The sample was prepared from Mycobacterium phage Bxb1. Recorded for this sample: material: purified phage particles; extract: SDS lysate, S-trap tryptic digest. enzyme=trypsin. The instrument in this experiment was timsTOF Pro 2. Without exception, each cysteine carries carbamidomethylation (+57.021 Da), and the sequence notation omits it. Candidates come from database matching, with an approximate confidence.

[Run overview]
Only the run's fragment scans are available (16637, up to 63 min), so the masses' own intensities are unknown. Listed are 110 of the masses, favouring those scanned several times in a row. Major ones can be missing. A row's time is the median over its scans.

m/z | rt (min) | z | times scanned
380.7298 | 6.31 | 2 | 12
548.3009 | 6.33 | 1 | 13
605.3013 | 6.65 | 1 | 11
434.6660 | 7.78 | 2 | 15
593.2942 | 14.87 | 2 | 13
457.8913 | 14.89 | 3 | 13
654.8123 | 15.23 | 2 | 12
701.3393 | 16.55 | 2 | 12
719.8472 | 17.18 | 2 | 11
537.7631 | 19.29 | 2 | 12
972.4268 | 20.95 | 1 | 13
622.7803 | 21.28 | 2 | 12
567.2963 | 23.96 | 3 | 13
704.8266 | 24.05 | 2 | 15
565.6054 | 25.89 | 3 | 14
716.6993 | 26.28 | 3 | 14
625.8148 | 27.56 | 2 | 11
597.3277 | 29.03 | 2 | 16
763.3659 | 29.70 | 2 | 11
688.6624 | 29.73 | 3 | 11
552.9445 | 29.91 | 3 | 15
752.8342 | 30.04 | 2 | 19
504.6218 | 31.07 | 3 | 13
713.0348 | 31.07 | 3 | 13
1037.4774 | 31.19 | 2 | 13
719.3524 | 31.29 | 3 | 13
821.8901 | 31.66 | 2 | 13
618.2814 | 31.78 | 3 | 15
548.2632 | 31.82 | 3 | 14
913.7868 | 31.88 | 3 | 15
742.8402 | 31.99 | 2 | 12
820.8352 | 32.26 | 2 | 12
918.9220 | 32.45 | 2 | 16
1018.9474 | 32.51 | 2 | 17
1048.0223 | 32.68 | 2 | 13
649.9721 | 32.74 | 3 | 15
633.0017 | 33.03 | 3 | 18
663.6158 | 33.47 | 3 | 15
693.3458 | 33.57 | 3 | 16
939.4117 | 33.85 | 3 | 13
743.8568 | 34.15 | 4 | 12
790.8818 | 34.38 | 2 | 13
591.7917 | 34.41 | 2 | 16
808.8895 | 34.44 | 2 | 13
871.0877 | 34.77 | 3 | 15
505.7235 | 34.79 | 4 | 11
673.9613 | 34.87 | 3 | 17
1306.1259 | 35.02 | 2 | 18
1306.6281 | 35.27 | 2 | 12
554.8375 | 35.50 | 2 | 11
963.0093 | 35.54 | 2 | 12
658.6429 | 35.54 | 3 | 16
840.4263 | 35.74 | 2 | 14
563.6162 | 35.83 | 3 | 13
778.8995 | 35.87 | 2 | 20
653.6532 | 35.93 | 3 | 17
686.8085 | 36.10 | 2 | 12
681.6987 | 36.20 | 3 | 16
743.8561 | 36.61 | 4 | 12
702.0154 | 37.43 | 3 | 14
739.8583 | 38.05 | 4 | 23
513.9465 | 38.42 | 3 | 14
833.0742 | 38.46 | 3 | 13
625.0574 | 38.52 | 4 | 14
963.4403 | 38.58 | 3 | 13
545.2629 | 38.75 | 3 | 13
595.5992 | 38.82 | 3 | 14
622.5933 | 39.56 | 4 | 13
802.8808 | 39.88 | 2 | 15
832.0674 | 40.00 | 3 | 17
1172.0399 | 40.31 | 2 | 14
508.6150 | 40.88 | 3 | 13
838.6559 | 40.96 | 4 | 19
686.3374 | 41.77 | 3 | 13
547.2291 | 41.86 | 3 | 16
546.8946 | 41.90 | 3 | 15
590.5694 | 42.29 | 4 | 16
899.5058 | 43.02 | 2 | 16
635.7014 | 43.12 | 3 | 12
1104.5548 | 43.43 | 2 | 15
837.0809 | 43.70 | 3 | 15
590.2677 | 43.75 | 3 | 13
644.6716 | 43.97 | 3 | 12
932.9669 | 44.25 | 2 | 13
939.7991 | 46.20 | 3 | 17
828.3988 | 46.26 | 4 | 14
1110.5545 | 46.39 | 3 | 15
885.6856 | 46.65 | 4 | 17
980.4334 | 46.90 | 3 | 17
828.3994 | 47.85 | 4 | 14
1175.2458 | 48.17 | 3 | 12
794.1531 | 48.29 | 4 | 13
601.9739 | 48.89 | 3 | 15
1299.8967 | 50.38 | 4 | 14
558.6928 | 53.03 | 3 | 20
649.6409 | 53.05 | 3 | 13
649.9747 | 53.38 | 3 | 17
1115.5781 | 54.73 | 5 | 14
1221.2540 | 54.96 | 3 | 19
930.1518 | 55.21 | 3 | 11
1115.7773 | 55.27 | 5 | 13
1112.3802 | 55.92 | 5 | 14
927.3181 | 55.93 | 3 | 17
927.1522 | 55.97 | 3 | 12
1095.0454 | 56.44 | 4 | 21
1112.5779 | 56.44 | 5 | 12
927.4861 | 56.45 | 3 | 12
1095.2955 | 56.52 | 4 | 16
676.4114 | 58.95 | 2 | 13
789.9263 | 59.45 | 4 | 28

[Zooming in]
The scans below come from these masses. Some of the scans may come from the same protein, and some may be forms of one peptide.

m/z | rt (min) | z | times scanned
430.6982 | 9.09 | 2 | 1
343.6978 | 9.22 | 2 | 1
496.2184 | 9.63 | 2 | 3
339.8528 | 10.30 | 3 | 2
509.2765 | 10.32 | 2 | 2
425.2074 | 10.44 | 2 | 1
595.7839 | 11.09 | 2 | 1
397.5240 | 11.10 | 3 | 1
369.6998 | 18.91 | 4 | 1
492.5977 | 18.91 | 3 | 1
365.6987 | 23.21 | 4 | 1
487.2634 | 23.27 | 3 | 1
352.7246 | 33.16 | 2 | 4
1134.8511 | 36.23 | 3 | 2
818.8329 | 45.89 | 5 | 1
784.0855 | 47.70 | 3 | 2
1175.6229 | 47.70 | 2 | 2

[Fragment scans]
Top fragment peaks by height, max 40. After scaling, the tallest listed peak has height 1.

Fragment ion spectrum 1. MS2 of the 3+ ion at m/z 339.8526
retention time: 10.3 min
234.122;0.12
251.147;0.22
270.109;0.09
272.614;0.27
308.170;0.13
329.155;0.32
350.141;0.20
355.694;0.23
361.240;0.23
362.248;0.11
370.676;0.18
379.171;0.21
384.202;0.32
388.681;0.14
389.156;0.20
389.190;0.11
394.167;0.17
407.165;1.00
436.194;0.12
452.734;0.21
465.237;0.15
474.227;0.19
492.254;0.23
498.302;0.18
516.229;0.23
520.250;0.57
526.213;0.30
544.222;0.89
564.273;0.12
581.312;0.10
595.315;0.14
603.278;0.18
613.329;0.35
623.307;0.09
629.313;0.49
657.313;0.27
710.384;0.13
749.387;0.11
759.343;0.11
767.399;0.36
Suggested sequence: IHGPDHLTK (secure)
From: Head-to-tail connector protein (17, Q9B0A4)
Fragment matches: y3 at 361.240 | y4 at 498.302 | y5 at 613.329 | y6 at 710.384 | y6^2 at 355.694 | y7 at 767.399 | y7^2 at 384.202 | y8^2 at 452.734 | b2 at 251.147 | b3 at 308.170 | b5 at 520.250 | b6 at 657.313 | b6^2 at 329.155 | y5-18 at 595.315 | y7-18 at 749.387 | a5 at 492.254 | a6 at 629.313 | int(GPD) at 270.109 | int(HGPD) at 407.165 | int(PDHLT) at 564.273

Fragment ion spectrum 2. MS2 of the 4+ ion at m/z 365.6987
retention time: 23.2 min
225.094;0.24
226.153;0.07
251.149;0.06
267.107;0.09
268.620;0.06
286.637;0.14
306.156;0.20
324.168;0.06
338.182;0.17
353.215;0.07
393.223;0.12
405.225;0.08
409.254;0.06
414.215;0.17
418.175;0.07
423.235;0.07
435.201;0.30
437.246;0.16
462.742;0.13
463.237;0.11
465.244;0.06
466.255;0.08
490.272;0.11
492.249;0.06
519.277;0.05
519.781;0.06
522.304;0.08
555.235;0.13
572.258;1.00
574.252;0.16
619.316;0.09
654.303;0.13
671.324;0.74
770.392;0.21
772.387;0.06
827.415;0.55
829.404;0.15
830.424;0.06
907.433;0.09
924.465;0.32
Suggested sequence: VVSHLPGVVHEMR (secure)
From: Head-to-tail connector protein (17, Q9B0A4)
Fragment matches: y2 at 306.156 | y3 at 435.201 | y4 at 572.258 | y4^2 at 286.637 | y5 at 671.324 | y6 at 770.392 | y7 at 827.415 | y7^2 at 414.215 | y8 at 924.465 | y8^2 at 462.742 | y9^2 at 519.277 | b4 at 423.235 | y3-17 at 418.175 | y4-17 at 555.235 | y5-17 at 654.303 | y8-17 at 907.433 | b4-18 at 405.225 | int(HL) at 251.149 | int(HE) at 267.107 | int(VSH) at 324.168 | int(SHL) at 338.182 | int(PGVV) at 353.215 | int(GVVH) at 393.223 | int(VSHL) at 437.246 | int(VVHE) at 465.244 | int(PGVVH) at 490.272 | int(PGVVHE) at 619.316 | y9^2 13C at 519.781

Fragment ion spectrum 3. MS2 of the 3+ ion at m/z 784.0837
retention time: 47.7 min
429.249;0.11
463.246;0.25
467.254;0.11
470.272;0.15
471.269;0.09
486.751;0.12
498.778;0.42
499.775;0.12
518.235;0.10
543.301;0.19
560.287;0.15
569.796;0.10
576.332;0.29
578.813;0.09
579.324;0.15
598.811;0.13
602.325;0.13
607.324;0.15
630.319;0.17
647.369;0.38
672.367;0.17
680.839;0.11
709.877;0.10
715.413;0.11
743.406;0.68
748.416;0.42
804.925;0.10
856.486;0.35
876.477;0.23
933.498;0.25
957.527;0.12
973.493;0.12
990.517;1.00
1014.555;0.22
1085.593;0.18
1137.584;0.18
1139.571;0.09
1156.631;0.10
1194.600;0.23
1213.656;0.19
Suggested sequence: APQGLYILTGAAGFGGQTAISTGAK (secure)
From: Head-to-tail connector protein (17, Q9B0A4)
Fragment matches: y5 at 463.246 | y6 at 576.332 | y7 at 647.369 | y8 at 748.416 | y9 at 876.477 | y10 at 933.498 | y11 at 990.517 | y12 at 1137.584 | y13 at 1194.600 | b5 at 467.254 | b6 at 630.319 | b7 at 743.406 | b8 at 856.486 | b9 at 957.527 | b10 at 1014.555 | b11 at 1085.593 | b12 at 1156.631 | b13 at 1213.656 | y11-17 at 973.493 | y11-18^2 at 486.751 | y12-18^2 at 560.287 | a6 at 602.325 | a7 at 715.413 | int(PQGLYI) at 672.367

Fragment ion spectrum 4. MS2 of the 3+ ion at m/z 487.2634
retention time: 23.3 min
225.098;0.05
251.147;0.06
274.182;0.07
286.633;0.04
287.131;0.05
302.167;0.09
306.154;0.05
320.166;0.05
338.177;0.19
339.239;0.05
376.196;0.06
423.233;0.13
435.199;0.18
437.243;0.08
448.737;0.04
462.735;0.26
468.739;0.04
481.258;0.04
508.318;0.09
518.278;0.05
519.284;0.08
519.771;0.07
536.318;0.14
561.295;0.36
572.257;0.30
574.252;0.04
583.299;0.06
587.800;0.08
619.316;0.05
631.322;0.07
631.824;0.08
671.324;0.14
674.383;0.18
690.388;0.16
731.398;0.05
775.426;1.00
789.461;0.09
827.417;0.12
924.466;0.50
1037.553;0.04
Same neutral mass as scan 2, in a different charge state and at about the same time. Recurring here: scan 2's y3, y4, y4^2, y5, y7, y8, y8^2 and y9^2.
Suggested sequence: VVSHLPGVVHEMR (secure)
From: Head-to-tail connector protein (17, Q9B0A4)
Fragment matches: y2 at 306.154 | y3 at 435.199 | y4 at 572.257 | y4^2 at 286.633 | y5 at 671.324 | y7 at 827.417 | y8 at 924.466 | y8^2 at 462.735 | y9 at 1037.553 | y9^2 at 519.284 | y10^2 at 587.800 | y11^2 at 631.322 | b4 at 423.233 | b5 at 536.318 | b7 at 690.388 | b8 at 789.461 | a5 at 508.318 | parent-18^3 at 481.258 | int(SH) at 225.098 | int(HL) at 251.147 | int(PGVVHE) at 619.316 | y11^2 13C at 631.824

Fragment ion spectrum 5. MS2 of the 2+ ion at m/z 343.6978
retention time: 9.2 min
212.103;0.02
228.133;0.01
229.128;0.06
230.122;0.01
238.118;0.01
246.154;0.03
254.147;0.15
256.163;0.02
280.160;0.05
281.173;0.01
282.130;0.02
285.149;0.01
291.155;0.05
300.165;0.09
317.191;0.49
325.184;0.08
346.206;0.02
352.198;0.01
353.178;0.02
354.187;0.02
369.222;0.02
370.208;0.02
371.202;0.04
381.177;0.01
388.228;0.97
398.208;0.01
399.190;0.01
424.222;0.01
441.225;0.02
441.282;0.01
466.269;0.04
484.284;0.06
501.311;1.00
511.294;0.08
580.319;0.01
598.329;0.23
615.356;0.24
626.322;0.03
Suggested sequence: ANLAAAR (probable)
From: Head-to-tail connector protein (17, Q9B0A4)
Fragment matches: y2 at 246.154 | y3 at 317.191 | y4 at 388.228 | y5 at 501.311 | y6 at 615.356 | b4 at 370.208 | y2-17 at 229.128 | y3-17 at 300.165 | y4-17 at 371.202 | y5-17 at 484.284 | y6-17 at 598.329 | b4-18 at 352.198 | b4-17 at 353.178 | b5-17 at 424.222 | int(NL) at 228.133 | int(LAA) at 256.163

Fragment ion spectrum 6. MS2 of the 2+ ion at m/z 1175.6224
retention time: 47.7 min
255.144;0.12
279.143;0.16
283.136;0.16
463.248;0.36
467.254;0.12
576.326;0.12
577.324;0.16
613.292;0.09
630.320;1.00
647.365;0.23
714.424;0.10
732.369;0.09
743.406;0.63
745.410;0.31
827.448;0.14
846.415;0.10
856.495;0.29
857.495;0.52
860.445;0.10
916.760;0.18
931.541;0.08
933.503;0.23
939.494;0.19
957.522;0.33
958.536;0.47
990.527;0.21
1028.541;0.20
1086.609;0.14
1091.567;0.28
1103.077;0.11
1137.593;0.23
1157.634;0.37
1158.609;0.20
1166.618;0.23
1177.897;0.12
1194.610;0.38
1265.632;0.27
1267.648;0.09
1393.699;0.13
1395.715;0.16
Same neutral mass as scan 3, at another charge and at about the same time. The peaks in common include scan 3's b9, y5, y6, y7, y10, y11, y12 and y13.
Suggested sequence: APQGLYILTGAAGFGGQTAISTGAK (secure)
From: Head-to-tail connector protein (17, Q9B0A4)
Fragment matches: y5 at 463.248 | y6 at 576.326 | y7 at 647.365 | y10 at 933.503 | y11 at 990.527 | y12 at 1137.593 | y13 at 1194.610 | y14 at 1265.632 | y16 at 1393.699 | y23^2 at 1091.567 | b5 at 467.254 | b6 at 630.320 | b7 at 743.406 | b8 at 856.495 | b9 at 957.522 | b3-18 at 279.143 | b6-17 at 613.292 | parent-18^2 at 1166.618 | int(PQG) at 283.136

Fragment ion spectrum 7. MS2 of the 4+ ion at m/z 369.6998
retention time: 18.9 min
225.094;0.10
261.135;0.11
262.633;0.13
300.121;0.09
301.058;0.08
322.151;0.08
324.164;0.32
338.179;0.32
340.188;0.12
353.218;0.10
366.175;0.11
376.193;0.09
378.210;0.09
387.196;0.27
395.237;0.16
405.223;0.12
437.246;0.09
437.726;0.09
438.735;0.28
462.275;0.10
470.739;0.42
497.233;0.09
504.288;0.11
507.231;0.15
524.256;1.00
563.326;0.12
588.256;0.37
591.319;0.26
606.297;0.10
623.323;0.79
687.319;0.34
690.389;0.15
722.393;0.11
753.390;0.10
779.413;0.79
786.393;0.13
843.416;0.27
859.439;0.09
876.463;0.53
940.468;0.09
Compared with scan 4, this peptide measures about 16.00 Da heavier. Shared peaks include that scan's b7. Shifted by that mass: scan 4's y2 to 322.151, y4 to 588.256, y5 to 687.319, y7 to 843.416, y8 to 940.468.
Suggested sequence: VVSHLPGVVHEM[+15.9949]R (secure)
From: Head-to-tail connector protein (17, Q9B0A4)
Fragment matches: y2 at 322.151 | y4 at 588.256 | y5 at 687.319 | y6 at 786.393 | y7 at 843.416 | y8 at 940.468 | y8^2 at 470.739 | b7 at 690.389 | b8^2 at 395.237 | y3-64 at 387.196 | y4-64 at 524.256 | y5-64 at 623.323 | y6-64 at 722.393 | y7-64 at 779.413 | y8-64 at 876.463 | y8-64^2 at 438.735 | b4-18 at 405.223 | b10-18^2 at 504.288 | int(VSH) at 324.164 | int(PGVV) at 353.218 | int(VHE) at 366.175

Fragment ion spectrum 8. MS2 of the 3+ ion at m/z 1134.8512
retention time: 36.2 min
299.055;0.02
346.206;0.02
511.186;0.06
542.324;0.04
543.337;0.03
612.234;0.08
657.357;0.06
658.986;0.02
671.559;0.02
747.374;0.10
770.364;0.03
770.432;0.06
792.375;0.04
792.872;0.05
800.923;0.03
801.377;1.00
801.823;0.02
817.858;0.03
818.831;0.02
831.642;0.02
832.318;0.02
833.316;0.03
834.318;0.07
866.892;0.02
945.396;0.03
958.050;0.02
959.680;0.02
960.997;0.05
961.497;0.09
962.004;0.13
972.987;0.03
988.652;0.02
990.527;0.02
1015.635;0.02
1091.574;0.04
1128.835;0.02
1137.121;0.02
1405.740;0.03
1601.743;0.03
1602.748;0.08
Suggested sequence: unknown

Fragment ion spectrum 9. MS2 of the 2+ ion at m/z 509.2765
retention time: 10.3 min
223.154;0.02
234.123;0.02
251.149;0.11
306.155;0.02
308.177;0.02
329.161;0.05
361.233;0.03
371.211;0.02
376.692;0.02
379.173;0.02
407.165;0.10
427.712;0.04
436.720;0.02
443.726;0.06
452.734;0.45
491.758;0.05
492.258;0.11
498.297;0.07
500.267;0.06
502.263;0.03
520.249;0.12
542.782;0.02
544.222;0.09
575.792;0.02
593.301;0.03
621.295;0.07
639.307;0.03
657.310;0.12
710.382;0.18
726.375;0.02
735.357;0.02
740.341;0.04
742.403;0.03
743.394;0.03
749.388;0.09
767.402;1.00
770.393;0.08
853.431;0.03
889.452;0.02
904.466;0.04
The same neutral mass as scan 1, at another charge and at about the same time. Recurring here: that scan's b3, b5, b6, b6^2, y4, y6, y7 and y8^2.
Suggested sequence: IHGPDHLTK (secure)
From: Head-to-tail connector protein (17, Q9B0A4)
Fragment matches: y4 at 498.297 | y6 at 710.382 | y7 at 767.402 | y8 at 904.466 | y8^2 at 452.734 | b2 at 251.149 | b3 at 308.177 | b5 at 520.249 | b6 at 657.310 | b6^2 at 329.161 | b7 at 770.393 | y7-18 at 749.388 | y8-18^2 at 443.726 | b6-18 at 639.307 | b7-18^2 at 376.692 | b8-18 at 853.431 | a2 at 223.154 | a5 at 492.258 | a7 at 742.403 | parent-18^2 at 500.267 | int(HGPD) at 407.165

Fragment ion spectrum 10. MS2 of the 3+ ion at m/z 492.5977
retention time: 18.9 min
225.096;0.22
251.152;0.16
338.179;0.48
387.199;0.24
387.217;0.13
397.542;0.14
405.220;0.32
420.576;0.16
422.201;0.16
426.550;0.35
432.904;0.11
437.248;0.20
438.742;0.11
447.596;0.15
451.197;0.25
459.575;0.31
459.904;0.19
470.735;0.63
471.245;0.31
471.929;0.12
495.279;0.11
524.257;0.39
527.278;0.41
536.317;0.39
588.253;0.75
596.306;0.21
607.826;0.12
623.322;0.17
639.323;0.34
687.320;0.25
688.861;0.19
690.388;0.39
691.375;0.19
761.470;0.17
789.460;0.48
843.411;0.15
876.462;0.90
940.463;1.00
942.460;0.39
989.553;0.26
Same neutral mass as scan 7, at another charge and at about the same time. The peaks in common include that scan's b7, y4, y5, y7, y8 and y8^2.
Suggested sequence: VVSHLPGVVHEM[+15.9949]R (secure)
From: Head-to-tail connector protein (17, Q9B0A4)
Fragment matches: y3 at 451.197 | y4 at 588.253 | y5 at 687.320 | y7 at 843.411 | y8 at 940.463 | y8^2 at 470.735 | y9^2 at 527.278 | y10^3 at 397.542 | y11^2 at 639.323 | y11^3 at 426.550 | y12^2 at 688.861 | y12^3 at 459.575 | b5 at 536.317 | b7 at 690.388 | b8 at 789.460 | y3-64 at 387.199 | y4-64 at 524.257 | y5-64 at 623.322 | y8-64 at 876.462 | y9-64 at 989.553 | y9-64^2 at 495.279 | b4-18 at 405.220 | int(SH) at 225.096 | int(HL) at 251.152 | int(SHL) at 338.179 | int(VSHL) at 437.248

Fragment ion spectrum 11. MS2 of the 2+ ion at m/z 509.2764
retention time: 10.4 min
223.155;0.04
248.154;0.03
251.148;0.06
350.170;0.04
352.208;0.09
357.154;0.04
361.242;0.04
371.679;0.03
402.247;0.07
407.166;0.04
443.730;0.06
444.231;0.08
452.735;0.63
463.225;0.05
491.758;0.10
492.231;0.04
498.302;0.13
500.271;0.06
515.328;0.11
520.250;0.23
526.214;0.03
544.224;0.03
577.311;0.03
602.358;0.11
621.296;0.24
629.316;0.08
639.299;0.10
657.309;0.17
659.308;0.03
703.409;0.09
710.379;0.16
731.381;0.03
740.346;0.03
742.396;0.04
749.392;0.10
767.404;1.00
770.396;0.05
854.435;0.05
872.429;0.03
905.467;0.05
The same precursor as scan 9 and at about the same time. The peaks in common include scan 9's b2, b5, b6, b7, y4, y6, y7 and y8^2.
Suggested sequence: IHGPDHLTK (secure)
From: Head-to-tail connector protein (17, Q9B0A4)
Fragment matches: y3 at 361.242 | y4 at 498.302 | y6 at 710.379 | y7 at 767.404 | y8^2 at 452.735 | b2 at 251.148 | b5 at 520.250 | b6 at 657.309 | b7 at 770.396 | y7-18 at 749.392 | y8-18^2 at 443.730 | b6-18 at 639.299 | a2 at 223.155 | a6 at 629.316 | a7 at 742.396 | parent-18^2 at 500.271 | int(HGPD) at 407.166 | int(PDHL) at 463.225

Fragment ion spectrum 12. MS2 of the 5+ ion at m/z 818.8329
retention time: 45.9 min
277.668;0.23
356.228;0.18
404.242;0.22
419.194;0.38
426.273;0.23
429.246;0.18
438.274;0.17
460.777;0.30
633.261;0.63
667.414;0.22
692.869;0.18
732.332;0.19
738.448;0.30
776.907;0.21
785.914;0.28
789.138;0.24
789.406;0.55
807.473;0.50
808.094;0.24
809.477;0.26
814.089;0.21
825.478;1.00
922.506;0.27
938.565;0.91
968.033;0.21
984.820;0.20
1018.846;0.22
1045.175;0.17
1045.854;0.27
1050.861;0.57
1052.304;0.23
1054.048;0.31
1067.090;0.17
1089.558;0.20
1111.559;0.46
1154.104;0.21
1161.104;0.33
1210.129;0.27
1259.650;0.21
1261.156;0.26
Suggested sequence: no confident match

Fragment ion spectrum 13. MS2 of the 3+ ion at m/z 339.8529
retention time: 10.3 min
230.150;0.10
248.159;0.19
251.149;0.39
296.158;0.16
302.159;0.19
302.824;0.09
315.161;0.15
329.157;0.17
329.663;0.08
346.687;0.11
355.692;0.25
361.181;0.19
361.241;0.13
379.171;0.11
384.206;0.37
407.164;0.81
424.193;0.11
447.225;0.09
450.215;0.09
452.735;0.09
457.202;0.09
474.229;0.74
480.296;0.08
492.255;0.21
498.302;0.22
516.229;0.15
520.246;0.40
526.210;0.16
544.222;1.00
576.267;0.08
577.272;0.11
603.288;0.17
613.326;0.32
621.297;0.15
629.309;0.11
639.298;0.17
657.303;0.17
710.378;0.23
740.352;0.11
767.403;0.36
Same precursor as scan 1 and at about the same time. The peaks in common include that scan's y3, y4, y5, y6, y6^2, y7, y7^2 and y8^2.
Suggested sequence: IHGPDHLTK (secure)
From: Head-to-tail connector protein (17, Q9B0A4)
Fragment matches: y2 at 248.159 | y3 at 361.241 | y4 at 498.302 | y5 at 613.326 | y6 at 710.378 | y6^2 at 355.692 | y7 at 767.403 | y7^2 at 384.206 | y8^2 at 452.735 | y8^3 at 302.159 | b2 at 251.149 | b5 at 520.246 | b6 at 657.303 | b6^2 at 329.157 | y2-18 at 230.150 | y4-18 at 480.296 | y6-18^2 at 346.687 | b6-18 at 639.298 | a5 at 492.255 | a6 at 629.309 | int(HGPD) at 407.164

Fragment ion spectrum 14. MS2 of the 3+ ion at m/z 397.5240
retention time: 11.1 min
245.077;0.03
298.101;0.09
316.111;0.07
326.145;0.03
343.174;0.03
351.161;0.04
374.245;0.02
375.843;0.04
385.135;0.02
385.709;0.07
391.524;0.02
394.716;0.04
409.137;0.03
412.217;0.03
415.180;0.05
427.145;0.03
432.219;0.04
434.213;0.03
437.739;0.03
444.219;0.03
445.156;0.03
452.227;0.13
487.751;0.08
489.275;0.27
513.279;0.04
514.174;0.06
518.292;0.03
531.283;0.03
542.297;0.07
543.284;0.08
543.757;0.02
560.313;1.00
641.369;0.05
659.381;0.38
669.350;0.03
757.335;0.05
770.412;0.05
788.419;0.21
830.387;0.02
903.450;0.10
Suggested sequence: SEADEVADRAK (secure)
From: Head-to-tail connector protein (17, Q9B0A4)
Fragment matches: y3 at 374.245 | y4 at 489.275 | y5 at 560.313 | y6 at 659.381 | y7 at 788.419 | y7^2 at 394.716 | y8 at 903.450 | y8^2 at 452.227 | y9^2 at 487.751 | y5-18 at 542.297 | y5-17 at 543.284 | y6-18 at 641.369 | y7-18 at 770.412 | y7-18^2 at 385.709 | y10-17^2 at 543.757 | b4-18 at 385.135 | b5-18 at 514.174 | parent-18^3 at 391.524 | int(DE) at 245.077 | int(EAD-18) at 298.101 | int(EAD) at 316.111 | int(ADR) at 343.174 | int(ADEV) at 415.180 | int(EADE) at 445.156

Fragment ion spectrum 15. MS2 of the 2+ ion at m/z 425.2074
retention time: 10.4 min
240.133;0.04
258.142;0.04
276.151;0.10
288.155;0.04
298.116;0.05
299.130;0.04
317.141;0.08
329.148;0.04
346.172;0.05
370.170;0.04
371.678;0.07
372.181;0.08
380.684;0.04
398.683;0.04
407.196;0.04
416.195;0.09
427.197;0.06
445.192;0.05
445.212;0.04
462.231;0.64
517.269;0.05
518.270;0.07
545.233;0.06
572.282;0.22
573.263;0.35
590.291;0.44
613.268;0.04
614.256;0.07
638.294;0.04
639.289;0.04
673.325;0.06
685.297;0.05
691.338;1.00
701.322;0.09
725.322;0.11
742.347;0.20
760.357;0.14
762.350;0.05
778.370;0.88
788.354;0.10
Suggested sequence: ASTQWEK (secure)
From: Head-to-tail connector protein (17, Q9B0A4)
Fragment matches: y2 at 276.151 | y3 at 462.231 | y4 at 590.291 | y5 at 691.338 | y5^2 at 346.172 | y6 at 778.370 | y2-18 at 258.142 | y4-18 at 572.282 | y4-17 at 573.263 | y5-18 at 673.325 | y6-18 at 760.357 | y6-18^2 at 380.684 | b4-18 at 370.170 | b6-18 at 685.297 | int(TQWE) at 545.233

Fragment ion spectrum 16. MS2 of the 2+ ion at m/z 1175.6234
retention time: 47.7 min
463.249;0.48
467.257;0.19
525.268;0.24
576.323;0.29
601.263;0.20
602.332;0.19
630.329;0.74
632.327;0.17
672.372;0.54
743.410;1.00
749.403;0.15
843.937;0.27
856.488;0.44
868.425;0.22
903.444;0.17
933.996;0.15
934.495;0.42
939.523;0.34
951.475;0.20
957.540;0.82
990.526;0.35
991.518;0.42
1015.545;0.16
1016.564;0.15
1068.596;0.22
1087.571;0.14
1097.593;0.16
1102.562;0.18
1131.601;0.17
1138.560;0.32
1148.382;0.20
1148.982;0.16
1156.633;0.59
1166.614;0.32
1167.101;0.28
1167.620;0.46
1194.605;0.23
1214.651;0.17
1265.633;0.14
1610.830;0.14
Same precursor as scan 6 and at about the same time. Shared peaks include that scan's b6, b7, b8, b9, y5, y11, y13 and y14.
Suggested sequence: APQGLYILTGAAGFGGQTAISTGAK (probable)
From: Head-to-tail connector protein (17, Q9B0A4)
Fragment matches: y5 at 463.249 | y11 at 990.526 | y13 at 1194.605 | y14 at 1265.633 | b5 at 467.257 | b6 at 630.329 | b7 at 743.410 | b8 at 856.488 | b9 at 957.540 | b12 at 1156.633 | y20-17^2 at 933.996 | y24-17^2 at 1131.601 | b9-18 at 939.523 | a6 at 602.332 | parent-18^2 at 1166.614 | parent-17^2 at 1167.101 | int(PQGLYI) at 672.372

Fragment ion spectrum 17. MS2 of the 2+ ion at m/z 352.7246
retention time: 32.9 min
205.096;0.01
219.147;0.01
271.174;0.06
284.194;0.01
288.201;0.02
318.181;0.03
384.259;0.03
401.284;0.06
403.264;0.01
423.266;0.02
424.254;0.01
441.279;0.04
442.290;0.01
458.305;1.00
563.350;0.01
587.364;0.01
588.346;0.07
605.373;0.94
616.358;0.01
Suggested sequence: unidentified

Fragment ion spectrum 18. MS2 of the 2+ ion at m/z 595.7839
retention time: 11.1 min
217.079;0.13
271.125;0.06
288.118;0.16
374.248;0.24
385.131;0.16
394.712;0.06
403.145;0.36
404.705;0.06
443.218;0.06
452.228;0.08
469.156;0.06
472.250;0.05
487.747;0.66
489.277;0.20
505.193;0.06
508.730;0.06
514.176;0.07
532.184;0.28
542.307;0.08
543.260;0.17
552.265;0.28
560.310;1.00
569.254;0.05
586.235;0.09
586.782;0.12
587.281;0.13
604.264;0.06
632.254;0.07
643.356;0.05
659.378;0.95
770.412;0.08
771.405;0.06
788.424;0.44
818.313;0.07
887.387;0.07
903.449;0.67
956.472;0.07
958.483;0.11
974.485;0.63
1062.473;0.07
The same neutral mass as scan 14, at another charge and at about the same time. Shared peaks include scan 14's y4, y5, y6, y7, y7^2, y8, y8^2 and y9^2.
Suggested sequence: SEADEVADRAK (secure)
From: Head-to-tail connector protein (17, Q9B0A4)
Fragment matches: y3 at 374.248 | y4 at 489.277 | y5 at 560.310 | y6 at 659.378 | y7 at 788.424 | y7^2 at 394.712 | y8 at 903.449 | y8^2 at 452.228 | y9 at 974.485 | y9^2 at 487.747 | y10^2 at 552.265 | b2 at 217.079 | b3 at 288.118 | b4 at 403.145 | b5 at 532.184 | y4-17 at 472.250 | y5-18 at 542.307 | y7-18 at 770.412 | y7-17 at 771.405 | y8-18^2 at 443.218 | y9-18 at 956.472 | y10-18^2 at 543.260 | b4-18 at 385.131 | b5-18 at 514.176 | parent-18^2 at 586.782 | parent-18^2 13C at 587.281

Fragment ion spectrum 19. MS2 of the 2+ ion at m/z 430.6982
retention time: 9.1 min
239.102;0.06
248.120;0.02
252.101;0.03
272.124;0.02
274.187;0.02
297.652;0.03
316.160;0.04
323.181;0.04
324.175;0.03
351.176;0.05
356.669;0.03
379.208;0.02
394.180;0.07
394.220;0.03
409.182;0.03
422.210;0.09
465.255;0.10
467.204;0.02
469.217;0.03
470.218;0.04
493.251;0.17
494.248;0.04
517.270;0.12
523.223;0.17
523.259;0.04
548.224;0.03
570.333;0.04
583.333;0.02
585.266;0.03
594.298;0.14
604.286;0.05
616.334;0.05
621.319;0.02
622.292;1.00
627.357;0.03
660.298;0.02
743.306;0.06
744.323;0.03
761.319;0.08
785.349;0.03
Suggested sequence: VGGHAAEYG (secure)
From: Hemoglobin subunit alpha (HBA, P01966, Bos taurus) (or a close relative), a common contaminant
Fragment matches: y2 at 239.102 | y8 at 761.319 | b4 at 351.176 | b5 at 422.210 | b6 at 493.251 | b7 at 622.292 | b8 at 785.349 | y8-18 at 743.306 | b7-18 at 604.286 | a4 at 323.181 | a5 at 394.220 | a6 at 465.255 | a7 at 594.298 | int(AAE) at 272.124 | int(HAAE) at 409.182

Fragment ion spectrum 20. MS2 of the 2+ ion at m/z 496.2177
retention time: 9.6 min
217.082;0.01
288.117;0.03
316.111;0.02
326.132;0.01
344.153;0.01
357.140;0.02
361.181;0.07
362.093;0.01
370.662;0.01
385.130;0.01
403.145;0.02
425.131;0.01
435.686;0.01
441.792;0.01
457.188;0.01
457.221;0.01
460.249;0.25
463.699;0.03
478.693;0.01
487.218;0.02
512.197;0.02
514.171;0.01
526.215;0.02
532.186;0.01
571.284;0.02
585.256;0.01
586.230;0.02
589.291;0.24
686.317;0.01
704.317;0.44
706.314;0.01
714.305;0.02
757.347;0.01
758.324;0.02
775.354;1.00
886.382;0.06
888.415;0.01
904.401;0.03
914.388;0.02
Against scan 14, the neutral mass is about 199.13 Da lighter. Moved by the same mass: that scan's y5 to 361.181 (y3 here), y6 to 460.249 (y4 here), y7 to 589.291 (y5 here), y8 to 704.317 (y6 here).
Suggested sequence: SEADEVADR (secure)
From: Head-to-tail connector protein (17, Q9B0A4)
Fragment matches: y3 at 361.181 | y4 at 460.249 | y5 at 589.291 | y6 at 704.317 | y7 at 775.354 | y8 at 904.401 | b2 at 217.082 | b3 at 288.117 | b4 at 403.145 | b5 at 532.186 | y3-17 at 344.153 | y5-18 at 571.284 | y7-18 at 757.347 | y7-17 at 758.324 | y8-18 at 886.382 | b4-18 at 385.130 | b5-18 at 514.171 | int(EAD) at 316.111

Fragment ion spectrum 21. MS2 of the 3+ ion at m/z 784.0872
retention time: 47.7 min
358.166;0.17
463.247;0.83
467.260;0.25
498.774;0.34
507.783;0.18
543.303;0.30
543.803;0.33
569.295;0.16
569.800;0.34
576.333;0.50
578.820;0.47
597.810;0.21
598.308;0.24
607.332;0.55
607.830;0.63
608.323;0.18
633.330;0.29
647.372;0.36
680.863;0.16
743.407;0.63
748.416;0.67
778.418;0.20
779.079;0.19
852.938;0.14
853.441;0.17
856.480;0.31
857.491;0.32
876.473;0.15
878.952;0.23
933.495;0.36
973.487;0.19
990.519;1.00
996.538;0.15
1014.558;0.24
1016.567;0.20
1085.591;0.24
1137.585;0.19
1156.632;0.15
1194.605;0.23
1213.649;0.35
The same neutral mass as scan 16, in a different charge state and at about the same time. Recurring here: scan 16's b5, b7, b8, b12, y5, y11 and y13.
Suggested sequence: APQGLYILTGAAGFGGQTAISTGAK (secure)
From: Head-to-tail connector protein (17, Q9B0A4)
Fragment matches: y5 at 463.247 | y6 at 576.333 | y7 at 647.372 | y8 at 748.416 | y9 at 876.473 | y10 at 933.495 | y11 at 990.519 | y12 at 1137.585 | y12^2 at 569.295 | y13 at 1194.605 | y13^2 at 597.810 | y14^2 at 633.330 | b5 at 467.260 | b7 at 743.407 | b8 at 856.480 | b10 at 1014.558 | b11 at 1085.591 | b12 at 1156.632 | b13 at 1213.649 | y11-17 at 973.487 | b10-18 at 996.538 | y13^2 13C at 598.308 | b8 13C at 857.491

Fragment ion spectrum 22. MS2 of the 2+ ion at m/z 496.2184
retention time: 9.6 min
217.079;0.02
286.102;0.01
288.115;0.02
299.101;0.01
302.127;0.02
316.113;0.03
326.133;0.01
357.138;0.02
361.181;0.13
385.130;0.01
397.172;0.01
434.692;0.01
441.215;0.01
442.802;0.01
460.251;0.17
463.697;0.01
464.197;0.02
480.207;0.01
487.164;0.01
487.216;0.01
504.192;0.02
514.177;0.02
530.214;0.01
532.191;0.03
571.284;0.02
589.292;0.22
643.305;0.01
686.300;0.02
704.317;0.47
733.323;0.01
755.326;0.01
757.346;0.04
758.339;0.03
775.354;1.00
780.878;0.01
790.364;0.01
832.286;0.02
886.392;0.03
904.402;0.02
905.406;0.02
Same precursor as scan 20 and at about the same time. Recurring here: that scan's b3, b5, y3, y4, y5, y6, y7 and y8.
Suggested sequence: SEADEVADR (secure)
From: Head-to-tail connector protein (17, Q9B0A4)
Fragment matches: y3 at 361.181 | y4 at 460.251 | y5 at 589.292 | y6 at 704.317 | y7 at 775.354 | y8 at 904.402 | b2 at 217.079 | b3 at 288.115 | b5 at 532.191 | y5-18 at 571.284 | y6-18 at 686.300 | y7-18 at 757.346 | y7-17 at 758.339 | y8-18 at 886.392 | b4-18 at 385.130 | b5-18 at 514.177 | a5 at 504.192 | parent-18^2 at 487.216 | int(EAD) at 316.113 | y8 13C at 905.406

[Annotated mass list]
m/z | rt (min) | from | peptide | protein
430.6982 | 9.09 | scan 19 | VGGHAAEYG | HBA of Bos taurus (or a close relative), a contaminant
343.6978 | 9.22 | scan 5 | ANLAAAR | Head-to-tail connector protein (Q9B0A4)
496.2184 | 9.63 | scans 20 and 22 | SEADEVADR | Head-to-tail connector protein (Q9B0A4)
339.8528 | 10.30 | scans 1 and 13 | IHGPDHLTK | Head-to-tail connector protein (Q9B0A4)
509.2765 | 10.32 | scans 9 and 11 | IHGPDHLTK | Head-to-tail connector protein (Q9B0A4)
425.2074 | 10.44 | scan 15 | ASTQWEK | Head-to-tail connector protein (Q9B0A4)
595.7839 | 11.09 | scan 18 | SEADEVADRAK | Head-to-tail connector protein (Q9B0A4)
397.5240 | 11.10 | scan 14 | SEADEVADRAK | Head-to-tail connector protein (Q9B0A4)
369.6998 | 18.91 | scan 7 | VVSHLPGVVHEM[+15.9949]R | Head-to-tail connector protein (Q9B0A4)
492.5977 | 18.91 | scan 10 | VVSHLPGVVHEM[+15.9949]R | Head-to-tail connector protein (Q9B0A4)
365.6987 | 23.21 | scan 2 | VVSHLPGVVHEMR | Head-to-tail connector protein (Q9B0A4)
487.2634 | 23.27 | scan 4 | VVSHLPGVVHEMR | Head-to-tail connector protein (Q9B0A4)
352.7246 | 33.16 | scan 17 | unknown | -
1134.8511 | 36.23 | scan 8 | unknown | -
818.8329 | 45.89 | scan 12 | unknown | -
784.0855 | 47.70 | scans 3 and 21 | APQGLYILTGAAGFGGQTAISTGAK | Head-to-tail connector protein (Q9B0A4)
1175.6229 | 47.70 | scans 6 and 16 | APQGLYILTGAAGFGGQTAISTGAK | Head-to-tail connector protein (Q9B0A4)

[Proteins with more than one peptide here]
- Scans 1, 2, 3, 4, 5, 6, 7, 9, 10, 11, 13, 14, 15, 16, 18, 20, 21 and 22: 7 peptides of Head-to-tail connector protein (17, Q9B0A4). These scans cover residues 13-59 and 102-126 of its 131 residues.